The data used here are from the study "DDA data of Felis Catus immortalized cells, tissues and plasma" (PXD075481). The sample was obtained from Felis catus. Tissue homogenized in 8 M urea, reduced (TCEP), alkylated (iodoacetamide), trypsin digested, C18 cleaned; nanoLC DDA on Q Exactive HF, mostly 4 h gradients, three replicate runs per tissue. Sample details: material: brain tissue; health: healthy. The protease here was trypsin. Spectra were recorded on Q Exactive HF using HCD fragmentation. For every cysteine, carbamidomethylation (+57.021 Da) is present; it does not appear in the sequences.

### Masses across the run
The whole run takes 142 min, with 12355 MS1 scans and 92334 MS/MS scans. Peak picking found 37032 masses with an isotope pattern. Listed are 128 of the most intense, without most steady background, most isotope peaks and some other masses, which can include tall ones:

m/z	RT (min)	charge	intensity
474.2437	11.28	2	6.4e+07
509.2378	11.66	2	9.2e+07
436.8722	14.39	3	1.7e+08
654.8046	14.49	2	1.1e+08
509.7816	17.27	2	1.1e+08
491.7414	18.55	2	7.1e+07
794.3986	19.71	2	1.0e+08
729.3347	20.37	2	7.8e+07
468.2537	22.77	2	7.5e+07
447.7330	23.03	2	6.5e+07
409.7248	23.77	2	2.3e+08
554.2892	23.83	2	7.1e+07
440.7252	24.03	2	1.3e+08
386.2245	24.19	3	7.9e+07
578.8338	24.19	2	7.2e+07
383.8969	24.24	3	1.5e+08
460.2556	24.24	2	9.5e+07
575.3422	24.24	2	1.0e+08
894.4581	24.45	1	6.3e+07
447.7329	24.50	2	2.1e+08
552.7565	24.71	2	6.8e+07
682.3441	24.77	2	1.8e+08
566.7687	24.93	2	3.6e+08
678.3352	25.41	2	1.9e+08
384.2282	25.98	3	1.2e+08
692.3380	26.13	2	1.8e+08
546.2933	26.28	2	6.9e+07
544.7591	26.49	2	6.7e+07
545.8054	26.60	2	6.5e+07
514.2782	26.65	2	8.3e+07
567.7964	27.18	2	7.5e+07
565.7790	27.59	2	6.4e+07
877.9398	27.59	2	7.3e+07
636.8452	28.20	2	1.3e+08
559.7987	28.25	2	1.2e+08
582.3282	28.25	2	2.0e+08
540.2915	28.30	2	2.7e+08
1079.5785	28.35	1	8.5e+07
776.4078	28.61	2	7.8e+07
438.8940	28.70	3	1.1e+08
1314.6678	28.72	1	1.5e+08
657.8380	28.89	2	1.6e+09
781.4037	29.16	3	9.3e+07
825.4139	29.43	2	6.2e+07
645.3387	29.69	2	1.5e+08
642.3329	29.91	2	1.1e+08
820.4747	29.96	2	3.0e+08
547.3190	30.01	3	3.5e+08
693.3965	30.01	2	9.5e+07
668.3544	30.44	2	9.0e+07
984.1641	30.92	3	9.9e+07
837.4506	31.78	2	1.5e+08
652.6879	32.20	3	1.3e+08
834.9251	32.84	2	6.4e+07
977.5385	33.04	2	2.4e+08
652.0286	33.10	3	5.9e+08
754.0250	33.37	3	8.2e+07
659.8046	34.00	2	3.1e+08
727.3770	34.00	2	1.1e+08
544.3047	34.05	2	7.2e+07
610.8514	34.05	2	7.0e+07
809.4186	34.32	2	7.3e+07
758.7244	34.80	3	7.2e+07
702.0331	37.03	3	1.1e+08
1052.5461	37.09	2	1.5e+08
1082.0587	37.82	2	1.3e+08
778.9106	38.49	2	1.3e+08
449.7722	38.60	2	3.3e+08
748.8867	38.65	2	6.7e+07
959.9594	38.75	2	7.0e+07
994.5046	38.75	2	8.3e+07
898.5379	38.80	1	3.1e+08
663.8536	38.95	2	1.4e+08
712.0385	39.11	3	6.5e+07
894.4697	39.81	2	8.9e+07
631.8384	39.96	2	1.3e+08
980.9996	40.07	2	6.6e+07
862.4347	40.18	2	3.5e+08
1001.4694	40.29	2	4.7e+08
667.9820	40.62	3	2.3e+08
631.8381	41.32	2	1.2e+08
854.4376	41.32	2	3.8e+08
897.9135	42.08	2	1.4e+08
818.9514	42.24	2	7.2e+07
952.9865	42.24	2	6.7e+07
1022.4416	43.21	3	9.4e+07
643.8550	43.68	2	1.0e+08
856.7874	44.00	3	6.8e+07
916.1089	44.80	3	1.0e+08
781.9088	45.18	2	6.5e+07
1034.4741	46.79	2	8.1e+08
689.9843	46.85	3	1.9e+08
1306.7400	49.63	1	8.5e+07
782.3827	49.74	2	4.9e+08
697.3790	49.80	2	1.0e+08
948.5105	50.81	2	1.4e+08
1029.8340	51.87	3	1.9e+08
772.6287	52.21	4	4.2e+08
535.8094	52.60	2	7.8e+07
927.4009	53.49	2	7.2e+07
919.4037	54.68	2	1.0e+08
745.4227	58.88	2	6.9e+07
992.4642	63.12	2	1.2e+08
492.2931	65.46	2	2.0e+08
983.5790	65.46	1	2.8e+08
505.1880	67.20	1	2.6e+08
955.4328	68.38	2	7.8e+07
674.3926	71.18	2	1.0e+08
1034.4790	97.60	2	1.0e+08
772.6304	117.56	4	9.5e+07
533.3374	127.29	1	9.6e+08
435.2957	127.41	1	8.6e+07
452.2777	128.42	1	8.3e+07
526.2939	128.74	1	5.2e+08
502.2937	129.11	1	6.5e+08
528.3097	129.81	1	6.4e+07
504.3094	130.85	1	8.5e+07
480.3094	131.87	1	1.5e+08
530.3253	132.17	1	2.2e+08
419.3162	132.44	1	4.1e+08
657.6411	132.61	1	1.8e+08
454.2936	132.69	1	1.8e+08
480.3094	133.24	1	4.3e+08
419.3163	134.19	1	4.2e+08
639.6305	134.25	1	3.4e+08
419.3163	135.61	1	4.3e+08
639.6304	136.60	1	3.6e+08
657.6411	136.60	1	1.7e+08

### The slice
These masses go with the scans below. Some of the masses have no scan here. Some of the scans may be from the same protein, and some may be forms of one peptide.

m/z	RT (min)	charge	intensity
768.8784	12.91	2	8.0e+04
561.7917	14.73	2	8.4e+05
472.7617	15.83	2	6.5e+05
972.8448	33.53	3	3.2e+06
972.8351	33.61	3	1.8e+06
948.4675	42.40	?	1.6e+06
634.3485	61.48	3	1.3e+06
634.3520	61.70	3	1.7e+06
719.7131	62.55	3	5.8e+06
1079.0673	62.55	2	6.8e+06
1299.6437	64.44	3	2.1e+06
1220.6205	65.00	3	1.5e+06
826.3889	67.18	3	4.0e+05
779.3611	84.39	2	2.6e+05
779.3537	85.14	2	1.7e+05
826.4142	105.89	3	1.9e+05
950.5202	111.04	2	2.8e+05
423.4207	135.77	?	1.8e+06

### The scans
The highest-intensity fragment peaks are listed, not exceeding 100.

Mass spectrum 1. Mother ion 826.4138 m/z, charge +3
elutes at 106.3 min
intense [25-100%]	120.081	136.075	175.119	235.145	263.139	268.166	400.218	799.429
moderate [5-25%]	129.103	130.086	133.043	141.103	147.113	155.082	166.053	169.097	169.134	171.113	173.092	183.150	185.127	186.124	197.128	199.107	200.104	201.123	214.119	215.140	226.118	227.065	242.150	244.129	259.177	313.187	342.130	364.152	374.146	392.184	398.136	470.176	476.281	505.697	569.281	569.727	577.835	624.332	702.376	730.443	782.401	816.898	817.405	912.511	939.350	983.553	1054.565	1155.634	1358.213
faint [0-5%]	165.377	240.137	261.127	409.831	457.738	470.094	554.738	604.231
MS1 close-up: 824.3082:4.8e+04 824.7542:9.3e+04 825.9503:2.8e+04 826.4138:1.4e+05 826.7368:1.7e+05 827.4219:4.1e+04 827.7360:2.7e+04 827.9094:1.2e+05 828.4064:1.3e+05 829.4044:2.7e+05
What each peak is: y1 = 175.12, y4 = 476.28, y6 = 702.38, y7 = 799.43, y7++ = 400.22, y8 = 912.51, y9 = 983.55, y11 = 1155.63, b2 = 214.12, b3 = 374.15, b8 = 939.35, y7-NH3 = 782.40, a2 = 186.12, TA-H2O internal = 155.08, TA internal = 173.09, AL internal = 185.13, LT-H2O internal = 197.13, AQ internal = 200.10, SL internal = 201.12, LT internal = 215.14, TAA-H2O internal = 226.12, TAA internal = 244.13, QAL internal = 313.19, SEF internal = 364.15, immonium F = 120.08, immonium C(cam) = 133.04
Ranked matches:
- VNCSDSEFAQALTAAIPPESLTR (0.90)
Protein: MICOS complex subunit MIC60 (IMMT, A0ABI7VZU1)

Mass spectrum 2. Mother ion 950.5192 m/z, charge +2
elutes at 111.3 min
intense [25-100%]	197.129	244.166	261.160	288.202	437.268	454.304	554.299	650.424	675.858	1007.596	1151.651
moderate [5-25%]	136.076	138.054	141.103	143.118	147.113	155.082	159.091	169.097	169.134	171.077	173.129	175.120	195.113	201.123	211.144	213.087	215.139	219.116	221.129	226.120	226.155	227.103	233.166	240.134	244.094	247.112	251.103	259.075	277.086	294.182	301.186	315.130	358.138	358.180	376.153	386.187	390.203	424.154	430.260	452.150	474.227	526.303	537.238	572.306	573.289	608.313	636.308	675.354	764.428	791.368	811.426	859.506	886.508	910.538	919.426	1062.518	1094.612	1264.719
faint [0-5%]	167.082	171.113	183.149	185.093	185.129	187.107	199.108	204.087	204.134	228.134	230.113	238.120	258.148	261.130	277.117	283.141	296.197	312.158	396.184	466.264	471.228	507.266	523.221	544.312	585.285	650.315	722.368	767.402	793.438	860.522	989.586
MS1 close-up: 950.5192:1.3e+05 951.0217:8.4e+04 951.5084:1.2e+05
What each peak is: y1 = 147.11, y2 = 244.17, y4 = 454.30, y6 = 650.42, y8 = 910.54, y9 = 1007.60, y10 = 1094.61, y11 = 1151.65, y12 = 1264.72, b2 = 261.16, b3 = 390.20, b4 = 537.24, b5 = 636.31, y2-H2O = 226.16, y15-H2O++ = 811.43, b5-CH4SO = 572.31, a2 = 233.17, a5 = 608.31, LG-CO internal = 143.12, SP-H2O internal = 167.08, PV-CO internal = 169.13, LG internal = 171.11, PL-CO internal = 183.15, SP internal = 185.09, PP internal = 195.11, PV internal = 197.13, PL internal = 211.14, M[Oxidation]V-CO internal = 219.12, M[Oxidation]V internal = 247.11, EM[Oxidation]-H2O internal = 259.08, EM[Oxidation] internal = 277.09, FE internal = 277.12, PVP internal = 294.18, EM[Oxidation]V internal = 376.15, FEM[Oxidation] internal = 424.15, FEM[Oxidation]V internal = 523.22, PPYPV internal = 554.30, immonium Y = 136.08
Ranked matches:
- LFEM[Oxidation]VLGSPPYPVPLPK (0.99)
Protein: MICOS complex subunit MIC60 (IMMT, A0ABI7VZU1)

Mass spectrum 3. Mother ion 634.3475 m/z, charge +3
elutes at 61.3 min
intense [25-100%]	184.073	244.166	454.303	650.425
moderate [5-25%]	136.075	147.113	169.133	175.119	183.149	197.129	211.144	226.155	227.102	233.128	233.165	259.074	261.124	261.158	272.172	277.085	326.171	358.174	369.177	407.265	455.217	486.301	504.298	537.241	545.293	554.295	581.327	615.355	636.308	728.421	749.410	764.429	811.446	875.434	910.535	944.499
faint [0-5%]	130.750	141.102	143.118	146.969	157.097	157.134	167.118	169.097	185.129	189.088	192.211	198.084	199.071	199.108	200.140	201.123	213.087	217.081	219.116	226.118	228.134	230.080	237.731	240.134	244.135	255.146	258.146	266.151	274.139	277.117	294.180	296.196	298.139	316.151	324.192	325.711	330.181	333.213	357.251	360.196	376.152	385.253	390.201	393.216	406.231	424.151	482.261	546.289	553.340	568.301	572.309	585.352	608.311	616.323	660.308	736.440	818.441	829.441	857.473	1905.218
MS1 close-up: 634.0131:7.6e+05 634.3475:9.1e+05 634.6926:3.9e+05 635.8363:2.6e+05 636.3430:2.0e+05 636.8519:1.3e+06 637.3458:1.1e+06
What each peak is: y1 = 147.11, y2 = 244.17, y3 = 357.25, y4 = 454.30, y6 = 650.43, y6++ = 325.71, y8 = 910.54, y9++ = 504.30, b2 = 261.16, b3 = 390.20, b4 = 537.24, b5 = 636.31, y2-H2O = 226.16, y15-H2O++ = 811.45, b5-CH4SO = 572.31, b8-CH4SO = 829.44, b8-H2O = 875.43, a2 = 233.17, a5 = 608.31, LGS-H2O internal = 240.13, LGS internal = 258.15, PVP internal = 294.18, PPY internal = 358.17, M[Oxidation]VL internal = 360.20, EM[Oxidation]V internal = 376.15, PVPL internal = 407.27, FEM[Oxidation] internal = 424.15, PPYPV internal = 554.30, immonium Y = 136.08
Ranked matches:
- LFEM[Oxidation]VLGSPPYPVPLPK via the M+1 peak (0.99)
Protein: MICOS complex subunit MIC60 (IMMT, A0ABI7VZU1)

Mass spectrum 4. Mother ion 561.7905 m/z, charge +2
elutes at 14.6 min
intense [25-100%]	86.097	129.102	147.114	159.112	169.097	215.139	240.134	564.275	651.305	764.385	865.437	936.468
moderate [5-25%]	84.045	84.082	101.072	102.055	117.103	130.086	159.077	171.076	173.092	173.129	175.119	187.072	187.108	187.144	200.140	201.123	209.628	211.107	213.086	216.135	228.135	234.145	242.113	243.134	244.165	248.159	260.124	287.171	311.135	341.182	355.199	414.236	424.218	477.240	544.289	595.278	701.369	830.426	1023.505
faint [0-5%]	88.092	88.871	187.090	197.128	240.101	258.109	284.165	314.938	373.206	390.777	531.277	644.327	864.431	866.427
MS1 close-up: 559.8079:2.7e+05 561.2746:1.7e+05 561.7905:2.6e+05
What each peak is: y1 = 175.12, y5 = 477.24, y6 = 564.28, y7 = 651.31, y8 = 764.39, y9 = 865.44, y10 = 936.47, y11 = 1023.51, b2 = 187.11, y9-H2O++ = 424.22, b2-H2O = 169.10, b3-H2O = 240.13, b4-H2O = 341.18, a2 = 159.11, SA internal = 159.08, AT internal = 173.09, LS-CO internal = 173.13, TL-CO internal = 187.14, TL-H2O internal = 197.13, LS internal = 201.12, TL internal = 215.14, SAT-H2O internal = 242.11, SAT internal = 260.12, SATL internal = 373.21, immonium L/I = 86.10
Ranked matches:
- VSATLSSGSASR (0.99)
Protein: C4a anaphylatoxin (A0ABI7YU38)

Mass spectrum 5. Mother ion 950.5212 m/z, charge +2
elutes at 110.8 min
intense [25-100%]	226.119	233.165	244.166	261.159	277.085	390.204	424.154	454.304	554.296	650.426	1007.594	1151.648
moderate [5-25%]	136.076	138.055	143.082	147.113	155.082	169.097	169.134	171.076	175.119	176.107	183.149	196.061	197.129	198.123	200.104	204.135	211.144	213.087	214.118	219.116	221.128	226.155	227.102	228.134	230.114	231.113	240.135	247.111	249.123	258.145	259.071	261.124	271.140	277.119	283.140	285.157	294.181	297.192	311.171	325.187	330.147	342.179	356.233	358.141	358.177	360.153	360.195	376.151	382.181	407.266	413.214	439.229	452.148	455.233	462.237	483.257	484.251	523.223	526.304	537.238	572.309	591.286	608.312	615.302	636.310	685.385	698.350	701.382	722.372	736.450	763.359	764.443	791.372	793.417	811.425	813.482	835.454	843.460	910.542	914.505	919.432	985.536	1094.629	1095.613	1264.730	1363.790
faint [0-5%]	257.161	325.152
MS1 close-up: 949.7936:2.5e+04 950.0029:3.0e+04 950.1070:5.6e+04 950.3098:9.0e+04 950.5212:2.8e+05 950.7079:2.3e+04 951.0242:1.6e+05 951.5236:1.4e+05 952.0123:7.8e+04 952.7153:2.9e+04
The same precursor as scan 2. Recurring here: that scan's y2, y4, y6, y8, y9, y10, y11 and y12.
What each peak is: y1 = 147.11, y2 = 244.17, y4 = 454.30, y6 = 650.43, y7 = 813.48, y8 = 910.54, y9 = 1007.59, y10 = 1094.63, y11 = 1151.65, y12 = 1264.73, y13 = 1363.79, b2 = 261.16, b3 = 390.20, b4 = 537.24, b5 = 636.31, y2-H2O = 226.16, b5-CH4SO = 572.31, a2 = 233.17, a5 = 608.31, PV-CO internal = 169.13, PL-CO internal = 183.15, PV internal = 197.13, PL internal = 211.14, M[Oxidation]V-CO internal = 219.12, LGS-H2O internal = 240.14, M[Oxidation]V internal = 247.11, FE-CO internal = 249.12, LGS internal = 258.15, PY internal = 261.12, EM[Oxidation] internal = 277.09, FE internal = 277.12, PVP internal = 294.18, PPY internal = 358.18, M[Oxidation]VL internal = 360.20, PVPL internal = 407.27, FEM[Oxidation] internal = 424.15, PPYP internal = 455.23, FEM[Oxidation]V internal = 523.22, PPYPV internal = 554.30, immonium Y = 136.08
Ranked matches:
- LFEM[Oxidation]VLGSPPYPVPLPK (0.99)
Protein: MICOS complex subunit MIC60 (IMMT, A0ABI7VZU1)

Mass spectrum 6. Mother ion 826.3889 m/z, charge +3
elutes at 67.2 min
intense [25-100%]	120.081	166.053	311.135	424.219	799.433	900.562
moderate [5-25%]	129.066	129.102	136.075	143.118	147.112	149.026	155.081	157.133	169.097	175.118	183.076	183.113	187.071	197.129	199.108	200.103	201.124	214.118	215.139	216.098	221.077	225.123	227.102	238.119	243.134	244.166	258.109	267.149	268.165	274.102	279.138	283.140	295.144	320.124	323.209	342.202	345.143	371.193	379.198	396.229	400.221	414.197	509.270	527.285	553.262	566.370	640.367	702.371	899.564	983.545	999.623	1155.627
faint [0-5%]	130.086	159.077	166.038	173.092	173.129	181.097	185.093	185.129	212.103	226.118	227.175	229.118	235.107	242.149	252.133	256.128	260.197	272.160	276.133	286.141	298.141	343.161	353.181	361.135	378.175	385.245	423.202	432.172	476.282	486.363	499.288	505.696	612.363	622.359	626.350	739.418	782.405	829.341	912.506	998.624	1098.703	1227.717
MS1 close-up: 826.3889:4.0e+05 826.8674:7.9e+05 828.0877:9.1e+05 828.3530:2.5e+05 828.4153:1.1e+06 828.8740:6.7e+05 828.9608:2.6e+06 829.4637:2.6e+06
Same precursor as scan 1, but 39 min earlier. Shared peaks include that scan's y1, y4, y6, y7, y7++, y8, y9 and y11.
What each peak is: y1 = 175.12, y4 = 476.28, y6 = 702.37, y7 = 799.43, y7++ = 400.22, y8 = 912.51, y9 = 983.55, y11 = 1155.63, b2 = 214.12, y7-NH3 = 782.41, y12-NH3++ = 626.35, immonium F = 120.08
Ranked matches:
- VNCSDSEFAQALTAAIPPESLTR (0.90)
Protein: MICOS complex subunit MIC60 (IMMT, A0ABI7VZU1)

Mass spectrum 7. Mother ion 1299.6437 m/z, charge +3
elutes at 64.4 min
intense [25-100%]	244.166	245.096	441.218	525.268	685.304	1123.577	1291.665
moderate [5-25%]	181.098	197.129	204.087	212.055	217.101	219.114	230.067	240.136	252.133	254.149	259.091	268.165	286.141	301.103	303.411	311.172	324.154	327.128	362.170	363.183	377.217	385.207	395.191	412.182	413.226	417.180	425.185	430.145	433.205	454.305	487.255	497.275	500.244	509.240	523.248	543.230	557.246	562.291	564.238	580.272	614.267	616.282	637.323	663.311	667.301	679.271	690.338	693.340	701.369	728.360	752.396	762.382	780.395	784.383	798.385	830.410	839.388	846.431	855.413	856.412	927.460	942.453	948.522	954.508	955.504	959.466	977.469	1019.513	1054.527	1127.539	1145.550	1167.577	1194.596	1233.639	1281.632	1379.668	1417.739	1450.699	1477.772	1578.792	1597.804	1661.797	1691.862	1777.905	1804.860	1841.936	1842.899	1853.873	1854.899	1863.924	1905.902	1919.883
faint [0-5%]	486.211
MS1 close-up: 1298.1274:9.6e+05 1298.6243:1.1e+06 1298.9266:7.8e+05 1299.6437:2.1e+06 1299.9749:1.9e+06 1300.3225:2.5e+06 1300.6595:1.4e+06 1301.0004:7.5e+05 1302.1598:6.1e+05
What each peak is: y6 = 728.36, y7 = 856.41, y10 = 1123.58, y10++ = 562.29, y11 = 1194.60, y12 = 1291.67, y14 = 1477.77, y18 = 1863.92, b2 = 240.14, b4 = 412.18, b5 = 525.27, b8 = 780.40, b9++ = 441.22, b15 = 1379.67, b15++ = 690.34, b16 = 1450.70, b17 = 1578.79, b18 = 1691.86, b18++ = 846.43, y7-NH3 = 839.39, y12-H2O++ = 637.32, y19-NH3++ = 959.47, b8-H2O = 762.38, b25-NH3++ = 1145.55, a5 = 497.28, a8 = 752.40, VPA internal = 268.17, GDI internal = 286.14
Ranked matches:
- [Gln->pyro-Glu]-QKGDIPASTTGPTAAAQIISAAGDTLSVPAPAVQHEESVK (0.90)
Protein: MICOS complex subunit MIC60 (IMMT, A0ABI7VZU1)

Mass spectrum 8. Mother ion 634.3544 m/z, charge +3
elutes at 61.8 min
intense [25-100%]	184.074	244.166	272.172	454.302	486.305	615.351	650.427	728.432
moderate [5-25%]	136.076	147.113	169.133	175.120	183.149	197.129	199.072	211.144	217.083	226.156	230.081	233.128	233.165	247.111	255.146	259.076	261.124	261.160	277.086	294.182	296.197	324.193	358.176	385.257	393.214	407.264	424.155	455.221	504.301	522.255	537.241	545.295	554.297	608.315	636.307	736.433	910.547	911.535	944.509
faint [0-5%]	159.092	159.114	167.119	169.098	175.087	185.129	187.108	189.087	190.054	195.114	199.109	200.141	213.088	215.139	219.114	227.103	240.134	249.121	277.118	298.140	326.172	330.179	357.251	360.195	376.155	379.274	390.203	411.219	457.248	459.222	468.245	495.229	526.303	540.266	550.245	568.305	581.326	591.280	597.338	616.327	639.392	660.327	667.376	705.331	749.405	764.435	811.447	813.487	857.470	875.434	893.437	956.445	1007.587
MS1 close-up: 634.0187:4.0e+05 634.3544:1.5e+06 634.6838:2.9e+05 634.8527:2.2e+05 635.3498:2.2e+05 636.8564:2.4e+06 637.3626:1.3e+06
What each peak is: y1 = 147.11, y2 = 244.17, y3 = 357.25, y4 = 454.30, y6 = 650.43, y7 = 813.49, y8 = 910.55, y9 = 1007.59, y9++ = 504.30, b2 = 261.16, b3 = 390.20, b4 = 537.24, b5 = 636.31, b8 = 893.44, y2-H2O = 226.16, y15-H2O++ = 811.45, b8-H2O = 875.43, a2 = 233.17, a5 = 608.32, PVP internal = 294.18, PPY internal = 358.18, M[Oxidation]VL internal = 360.20, EM[Oxidation]V internal = 376.16, PVPL internal = 407.26, FEM[Oxidation] internal = 424.16, PYPV internal = 457.25, PPYPV internal = 554.30, immonium Y = 136.08
Ranked matches:
- LFEM[Oxidation]VLGSPPYPVPLPK via the M+1 peak (0.99)
Protein: MICOS complex subunit MIC60 (IMMT, A0ABI7VZU1)

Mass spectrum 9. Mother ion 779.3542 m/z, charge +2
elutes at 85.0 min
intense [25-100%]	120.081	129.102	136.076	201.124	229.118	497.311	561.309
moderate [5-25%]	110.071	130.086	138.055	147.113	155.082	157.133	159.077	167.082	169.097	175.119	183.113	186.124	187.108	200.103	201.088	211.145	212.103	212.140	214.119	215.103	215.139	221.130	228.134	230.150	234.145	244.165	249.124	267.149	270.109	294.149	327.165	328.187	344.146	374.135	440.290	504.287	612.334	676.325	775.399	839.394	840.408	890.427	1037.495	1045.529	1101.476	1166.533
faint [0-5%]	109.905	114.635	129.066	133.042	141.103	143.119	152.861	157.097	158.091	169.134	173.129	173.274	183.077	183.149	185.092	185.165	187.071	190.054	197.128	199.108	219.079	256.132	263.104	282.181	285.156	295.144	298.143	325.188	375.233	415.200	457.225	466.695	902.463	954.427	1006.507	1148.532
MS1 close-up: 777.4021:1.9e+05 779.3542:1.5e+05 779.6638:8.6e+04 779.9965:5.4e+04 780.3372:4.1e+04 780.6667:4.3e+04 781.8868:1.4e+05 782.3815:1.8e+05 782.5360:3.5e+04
What each peak is: y1 = 147.11, y2 = 294.15, y4 = 504.29, y5 = 561.31, y6 = 676.33, y7 = 839.39, y8 = 954.43, y9 = 1101.48, b2 = 229.12, b3 = 328.19, b4 = 457.23, y1-H2O = 129.10, y1-NH3 = 130.09, y2-CH4SO = 230.15, y4-CH4SO = 440.29, y5-CH4SO = 497.31, y6-CH4SO = 612.33, y7-CH4SO = 775.40, y8-CH4SO = 890.43, y9-CH4SO = 1037.50, y10-CH4SO = 1166.53, a2 = 201.12, GP internal = 155.08, PL-CO internal = 183.15, DV-CO internal = 187.11, PL internal = 211.15, DV internal = 215.10, FD internal = 263.10, DGP internal = 270.11, DVE internal = 344.15, GPLM[Oxidation] internal = 415.20, immonium F = 120.08, immonium Y = 136.08
Ranked matches:
- IDVEFDYDGPLM[Oxidation]K (0.99)
Protein: 4-aminobutyrate aminotransferase, mitochondrial (ABAT, A0ABI7WPM3)

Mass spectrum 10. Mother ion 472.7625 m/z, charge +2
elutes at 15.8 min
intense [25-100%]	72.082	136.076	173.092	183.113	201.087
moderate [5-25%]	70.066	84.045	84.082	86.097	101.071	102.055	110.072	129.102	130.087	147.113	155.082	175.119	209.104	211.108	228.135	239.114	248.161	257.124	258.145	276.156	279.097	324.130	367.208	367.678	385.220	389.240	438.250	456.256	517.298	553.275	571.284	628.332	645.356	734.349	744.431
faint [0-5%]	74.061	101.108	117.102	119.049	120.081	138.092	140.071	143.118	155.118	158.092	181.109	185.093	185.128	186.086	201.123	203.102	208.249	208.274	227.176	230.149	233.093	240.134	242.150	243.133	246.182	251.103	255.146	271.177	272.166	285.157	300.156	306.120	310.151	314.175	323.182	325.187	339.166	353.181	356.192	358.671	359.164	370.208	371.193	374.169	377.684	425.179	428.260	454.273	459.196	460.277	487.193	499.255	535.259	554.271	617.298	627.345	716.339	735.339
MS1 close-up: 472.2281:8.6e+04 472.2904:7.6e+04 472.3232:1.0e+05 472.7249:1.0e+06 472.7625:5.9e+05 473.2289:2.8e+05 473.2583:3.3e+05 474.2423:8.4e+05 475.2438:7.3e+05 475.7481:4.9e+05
What each peak is: y1 = 147.11, y2 = 276.16, y3 = 389.24, y4 = 460.28, y5 = 517.30, y6 = 645.36, y6++ = 323.18, y7 = 744.43, b2 = 201.09, b3 = 300.16, y1-H2O = 129.10, y1-NH3 = 130.09, y2-H2O = 258.15, y6-H2O = 627.35, y6-NH3 = 628.33, y6-H2O++ = 314.18, a2 = 173.09, GAL internal = 242.15, QGA internal = 257.12, VQG internal = 285.16, VQGA internal = 356.19, QGAL internal = 370.21, GALE internal = 371.19, immonium V = 72.08, immonium E-H2O = 84.05, immonium K-NH3 = 84.08, immonium L/I = 86.10, immonium Q = 101.07, immonium K = 101.11, immonium E = 102.06
Ranked matches:
- AEVQGALEK (0.99)
Protein: C4a anaphylatoxin (A0ABI7YU38)

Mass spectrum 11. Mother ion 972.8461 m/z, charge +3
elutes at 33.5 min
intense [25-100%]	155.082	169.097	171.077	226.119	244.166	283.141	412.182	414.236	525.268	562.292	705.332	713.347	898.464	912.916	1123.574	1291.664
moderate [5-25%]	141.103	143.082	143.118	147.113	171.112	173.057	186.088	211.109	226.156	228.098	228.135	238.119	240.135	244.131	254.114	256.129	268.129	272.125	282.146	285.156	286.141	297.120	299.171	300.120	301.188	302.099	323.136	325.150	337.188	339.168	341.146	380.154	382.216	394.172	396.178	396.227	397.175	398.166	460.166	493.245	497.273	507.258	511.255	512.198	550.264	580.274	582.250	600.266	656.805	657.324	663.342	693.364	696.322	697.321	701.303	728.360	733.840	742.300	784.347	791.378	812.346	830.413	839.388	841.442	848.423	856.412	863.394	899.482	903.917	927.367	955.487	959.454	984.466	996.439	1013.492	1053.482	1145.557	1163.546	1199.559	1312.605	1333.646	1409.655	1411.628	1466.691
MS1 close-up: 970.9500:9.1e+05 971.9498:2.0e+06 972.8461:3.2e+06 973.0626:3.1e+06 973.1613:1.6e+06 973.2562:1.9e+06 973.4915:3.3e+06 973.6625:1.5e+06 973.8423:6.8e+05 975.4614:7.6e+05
What each peak is: y1 = 147.11, y6 = 728.36, y7 = 856.41, y8 = 955.49, y10 = 1123.57, y10++ = 562.29, y12 = 1291.66, b2 = 240.14, b4 = 412.18, b5 = 525.27, b7 = 693.36, y7-NH3 = 839.39, b4-H2O = 394.17, b5-H2O = 507.26, a5 = 497.27
Ranked matches:
- [Gln->pyro-Glu]-QKGDIPASTTAGDTLSVPAPAVQHEESVK (0.90)
Protein: a variant or close relative of MICOS complex subunit MIC60 (IMMT, A0ABI7VZU1)

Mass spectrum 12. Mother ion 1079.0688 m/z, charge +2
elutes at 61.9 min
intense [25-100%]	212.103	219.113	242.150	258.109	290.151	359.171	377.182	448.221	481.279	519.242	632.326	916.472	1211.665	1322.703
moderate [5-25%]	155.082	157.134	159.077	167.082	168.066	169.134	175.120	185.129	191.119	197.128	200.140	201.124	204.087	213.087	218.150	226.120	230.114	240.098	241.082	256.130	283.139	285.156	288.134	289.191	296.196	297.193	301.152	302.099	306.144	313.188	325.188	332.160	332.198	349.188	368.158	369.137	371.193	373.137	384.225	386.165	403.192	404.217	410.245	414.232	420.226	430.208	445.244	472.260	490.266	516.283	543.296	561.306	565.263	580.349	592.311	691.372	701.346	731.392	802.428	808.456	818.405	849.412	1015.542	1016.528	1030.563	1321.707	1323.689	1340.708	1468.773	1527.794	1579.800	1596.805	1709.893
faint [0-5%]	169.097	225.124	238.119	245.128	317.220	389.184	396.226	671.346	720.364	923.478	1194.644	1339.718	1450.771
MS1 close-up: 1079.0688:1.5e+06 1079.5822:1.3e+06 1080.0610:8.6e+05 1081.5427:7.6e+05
What each peak is: y2 = 218.15, y3 = 289.19, y4 = 404.22, y5 = 519.24, y6 = 632.33, y7 = 731.39, y8 = 802.43, y9 = 916.47, y10 = 1015.54, y12 = 1211.67, y13 = 1339.72, y14 = 1468.77, y15 = 1596.81, y16 = 1709.89, b2 = 159.08, b3 = 230.11, b4 = 377.18, b5 = 448.22, b6 = 561.31, b8 = 818.41, y2-H2O = 200.14, y2-NH3 = 201.12, y12-NH3 = 1194.64, y13-H2O = 1321.71, y13-NH3 = 1322.70, y14-H2O = 1450.77, y15-NH3 = 1579.80, b3-H2O = 212.10, b4-H2O = 359.17, b5-H2O = 430.21, b6-H2O = 543.30, b7-H2O = 671.35, a4 = 349.19, a5 = 420.23, AL-CO internal = 157.13, PV-CO internal = 169.13, AL internal = 185.13, AF-CO internal = 191.12, PV internal = 197.13, AF internal = 219.11, QP internal = 226.12, QE-H2O internal = 240.10, LQ internal = 242.15, QE internal = 258.11, VNA internal = 285.16, SAF-H2O internal = 288.13, AFA internal = 290.15, PVV internal = 296.20, DDA internal = 302.10, SAF internal = 306.14, ALQ internal = 313.19, QPV internal = 325.19, FAL internal = 332.20, QEQ-H2O internal = 368.16, LQE internal = 371.19, DDAA internal = 373.14, VVNA internal = 384.23, QEQ internal = 386.17, PVVNA internal = 481.28, PVVNAV internal = 580.35
Ranked matches:
- ASAFALQEQPVVNAVIDDAAK (0.99)
Protein: Dihydrolipoyllysine-residue succinyltransferase component of 2-oxoglutarate dehydrogenase complex, mitochondrial (DLST, A0ABI8ACZ6)

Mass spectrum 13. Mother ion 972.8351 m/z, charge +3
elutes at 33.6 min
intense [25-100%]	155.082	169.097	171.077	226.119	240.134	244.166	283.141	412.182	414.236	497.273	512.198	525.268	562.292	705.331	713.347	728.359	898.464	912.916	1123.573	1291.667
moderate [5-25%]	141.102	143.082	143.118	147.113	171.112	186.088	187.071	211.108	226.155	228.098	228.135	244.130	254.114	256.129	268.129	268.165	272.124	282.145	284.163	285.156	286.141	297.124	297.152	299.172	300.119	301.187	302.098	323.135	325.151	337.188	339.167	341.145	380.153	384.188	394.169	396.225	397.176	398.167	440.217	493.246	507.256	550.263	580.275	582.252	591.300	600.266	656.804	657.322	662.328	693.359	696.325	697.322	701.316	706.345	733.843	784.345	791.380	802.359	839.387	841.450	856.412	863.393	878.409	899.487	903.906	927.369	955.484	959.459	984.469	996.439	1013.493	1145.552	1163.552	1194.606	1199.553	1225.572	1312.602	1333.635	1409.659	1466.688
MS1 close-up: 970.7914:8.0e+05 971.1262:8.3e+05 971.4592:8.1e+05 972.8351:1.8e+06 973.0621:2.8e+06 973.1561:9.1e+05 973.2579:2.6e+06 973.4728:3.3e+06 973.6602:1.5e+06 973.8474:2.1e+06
The same precursor as scan 11 and at about the same time. Shared peaks include scan 11's b7, y1, y6, y7, y8, y10, y10++ and y12.
What each peak is: y1 = 147.11, y5 = 591.30, y6 = 728.36, y7 = 856.41, y8 = 955.48, y10 = 1123.57, y10++ = 562.29, y11 = 1194.61, y12 = 1291.67, b2 = 240.13, b3 = 297.15, b4 = 412.18, b5 = 525.27, b7 = 693.36, b13 = 1225.57, y7-NH3 = 839.39, b4-H2O = 394.17, b5-H2O = 507.26, a4 = 384.19, a5 = 497.27, PAS internal = 256.13, VPA internal = 268.17, SVP internal = 284.16, GDI internal = 286.14, AVQ internal = 299.17, PAPA internal = 337.19, PAVQ internal = 396.23, KGDI internal = 414.24, PAVQHE internal = 662.33
Ranked matches:
- [Gln->pyro-Glu]-QKGDIPASTTAGDTLSVPAPAVQHEESVK (0.99)
Protein: a variant or close relative of MICOS complex subunit MIC60 (IMMT, A0ABI7VZU1)

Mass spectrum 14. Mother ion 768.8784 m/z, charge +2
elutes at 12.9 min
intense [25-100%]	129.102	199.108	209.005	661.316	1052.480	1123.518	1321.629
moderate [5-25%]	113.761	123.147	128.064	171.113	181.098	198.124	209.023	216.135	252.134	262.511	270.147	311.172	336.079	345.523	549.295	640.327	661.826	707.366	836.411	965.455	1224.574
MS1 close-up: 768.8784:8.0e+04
What each peak is: y5 = 549.30, y7 = 707.37, y8 = 836.41, y9 = 965.46, y10 = 1052.48, y11 = 1123.52, y12 = 1224.57, y13 = 1321.63, y13++ = 661.32, b2 = 216.14, b2-H2O = 198.12, b2-NH3 = 199.11, PTA-H2O internal = 252.13, PTA internal = 270.15
Ranked matches:
- SKPTASEEASSTSVR (0.99)
Protein: MICOS complex subunit MIC60 (IMMT, A0ABI7VZU1)

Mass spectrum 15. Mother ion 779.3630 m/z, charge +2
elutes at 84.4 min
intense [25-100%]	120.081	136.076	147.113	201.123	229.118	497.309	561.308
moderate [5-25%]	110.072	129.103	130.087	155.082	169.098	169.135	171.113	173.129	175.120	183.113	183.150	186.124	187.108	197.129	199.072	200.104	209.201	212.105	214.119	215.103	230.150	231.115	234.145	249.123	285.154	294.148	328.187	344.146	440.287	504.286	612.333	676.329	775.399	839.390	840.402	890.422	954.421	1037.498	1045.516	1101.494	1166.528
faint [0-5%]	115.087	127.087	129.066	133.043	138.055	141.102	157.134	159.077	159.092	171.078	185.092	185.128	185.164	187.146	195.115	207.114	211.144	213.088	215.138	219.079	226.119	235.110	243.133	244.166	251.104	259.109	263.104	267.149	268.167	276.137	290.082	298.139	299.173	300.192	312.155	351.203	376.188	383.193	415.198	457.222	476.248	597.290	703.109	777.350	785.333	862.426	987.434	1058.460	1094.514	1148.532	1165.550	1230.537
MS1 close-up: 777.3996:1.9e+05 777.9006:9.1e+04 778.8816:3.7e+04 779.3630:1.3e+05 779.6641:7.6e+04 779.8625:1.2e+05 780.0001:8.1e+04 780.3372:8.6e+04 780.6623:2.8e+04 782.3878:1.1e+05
The same precursor as scan 9. Recurring here: that scan's y1, y2, y4, y5, y6, y7, y8 and y9.
What each peak is: y1 = 147.11, y2 = 294.15, y4 = 504.29, y5 = 561.31, y6 = 676.33, y7 = 839.39, y8 = 954.42, y9 = 1101.49, y10 = 1230.54, b2 = 229.12, b3 = 328.19, y1-H2O = 129.10, y1-NH3 = 130.09, y2-CH4SO = 230.15, y2-H2O = 276.14, y4-CH4SO = 440.29, y5-CH4SO = 497.31, y6-CH4SO = 612.33, y7-CH4SO = 775.40, y8-CH4SO = 890.42, y9-CH4SO = 1037.50, a2 = 201.12, a3 = 300.19, GP-CO internal = 127.09, GP internal = 155.08, PL-CO internal = 183.15, DV-CO internal = 187.11, PL internal = 211.14, DV internal = 215.10, FD-CO internal = 235.11, FD internal = 263.10, GPL internal = 268.17, DVE internal = 344.15, VEF internal = 376.19, DGPL internal = 383.19, GPLM[Oxidation] internal = 415.20, immonium F = 120.08, immonium Y = 136.08
Ranked matches:
- IDVEFDYDGPLM[Oxidation]K (0.99)
Protein: 4-aminobutyrate aminotransferase, mitochondrial (ABAT, A0ABI7WPM3)

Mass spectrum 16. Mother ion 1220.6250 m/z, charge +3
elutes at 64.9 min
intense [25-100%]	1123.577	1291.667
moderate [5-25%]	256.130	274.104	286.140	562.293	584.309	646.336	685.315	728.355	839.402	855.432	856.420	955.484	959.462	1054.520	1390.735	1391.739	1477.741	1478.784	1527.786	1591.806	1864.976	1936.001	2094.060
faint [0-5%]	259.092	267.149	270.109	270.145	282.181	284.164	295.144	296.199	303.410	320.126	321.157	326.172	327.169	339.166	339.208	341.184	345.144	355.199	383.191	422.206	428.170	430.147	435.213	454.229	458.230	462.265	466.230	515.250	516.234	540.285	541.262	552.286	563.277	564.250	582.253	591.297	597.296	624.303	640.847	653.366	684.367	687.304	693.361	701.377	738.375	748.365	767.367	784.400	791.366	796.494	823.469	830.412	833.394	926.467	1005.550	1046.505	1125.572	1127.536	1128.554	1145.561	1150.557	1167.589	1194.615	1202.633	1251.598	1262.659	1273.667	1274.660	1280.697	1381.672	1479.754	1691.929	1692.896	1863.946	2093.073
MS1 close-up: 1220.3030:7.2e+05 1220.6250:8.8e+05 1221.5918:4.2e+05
What each peak is: y5 = 591.30, y6 = 728.36, y7 = 856.42, y8 = 955.48, y10 = 1123.58, y10++ = 562.29, y11 = 1194.62, y12 = 1291.67, y12++ = 646.34, y13 = 1390.74, y18 = 1863.95, y21 = 2093.07, b3 = 286.14, b4 = 383.19, b5 = 454.23, b6 = 541.26, y12-H2O = 1273.67, b7-H2O = 624.30, a4 = 355.20, PAS internal = 256.13, EE internal = 259.09, PTA internal = 270.15, GDT internal = 274.10, IPA internal = 282.18, DIP internal = 326.17, GPTA internal = 327.17, PTAA internal = 341.18, PASTTG internal = 515.25, y12-H2O 13C = 1274.66, y13 13C = 1391.74, y21 13C = 2094.06
Ranked matches:
- GDIPASTTGPTAAAQIISAAGDTLSVPAPAVQHEESVK via the M+2 peak (0.80)
- GDIPASTTGPTAAAQ[Deamidated]IISAAGDTLSVPAPAVQHEESVK via the M+1 peak (0.10)
Protein: MICOS complex subunit MIC60 (IMMT, A0ABI7VZU1)

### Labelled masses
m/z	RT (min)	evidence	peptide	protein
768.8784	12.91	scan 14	SKPTASEEASSTSVR	IMMT
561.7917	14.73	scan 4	VSATLSSGSASR	C4a anaphylatoxin (A0ABI7YU38)
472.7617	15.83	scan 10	AEVQGALEK	C4a anaphylatoxin (A0ABI7YU38)
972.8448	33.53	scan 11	[Gln->pyro-Glu]-QKGDIPASTTAGDTLSVPAPAVQHEESVK	a variant or close relative of IMMT
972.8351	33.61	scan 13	[Gln->pyro-Glu]-QKGDIPASTTAGDTLSVPAPAVQHEESVK	a variant or close relative of IMMT
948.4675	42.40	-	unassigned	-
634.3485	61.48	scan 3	LFEM[Oxidation]VLGSPPYPVPLPK via the M+1 peak	IMMT
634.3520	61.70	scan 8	LFEM[Oxidation]VLGSPPYPVPLPK via the M+1 peak	IMMT
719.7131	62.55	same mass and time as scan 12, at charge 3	ASAFALQEQPVVNAVIDDAAK	DLST
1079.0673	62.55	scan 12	ASAFALQEQPVVNAVIDDAAK	DLST
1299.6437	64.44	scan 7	[Gln->pyro-Glu]-QKGDIPASTTGPTAAAQIISAAGDTLSVPAPAVQHEESVK	IMMT
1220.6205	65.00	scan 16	GDIPASTTGPTAAAQIISAAGDTLSVPAPAVQHEESVK via the M+2 peak (uncertain)	IMMT
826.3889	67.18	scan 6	VNCSDSEFAQALTAAIPPESLTR	IMMT
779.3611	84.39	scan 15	IDVEFDYDGPLM[Oxidation]K	ABAT
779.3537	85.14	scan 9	IDVEFDYDGPLM[Oxidation]K	ABAT
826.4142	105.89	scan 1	VNCSDSEFAQALTAAIPPESLTR	IMMT
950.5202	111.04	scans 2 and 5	LFEM[Oxidation]VLGSPPYPVPLPK	IMMT
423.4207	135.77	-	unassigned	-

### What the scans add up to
- Scans 1, 2, 3, 5, 6, 7, 8, 11, 13, 14 and 16: 6 peptides of MICOS complex subunit MIC60 (IMMT, A0ABI7VZU1) or of its close relatives.
- Scans 4 and 10: 2 peptides of C4a anaphylatoxin (A0ABI7YU38). These scans cover residues 422-430 and 510-521 of its 1848 residues.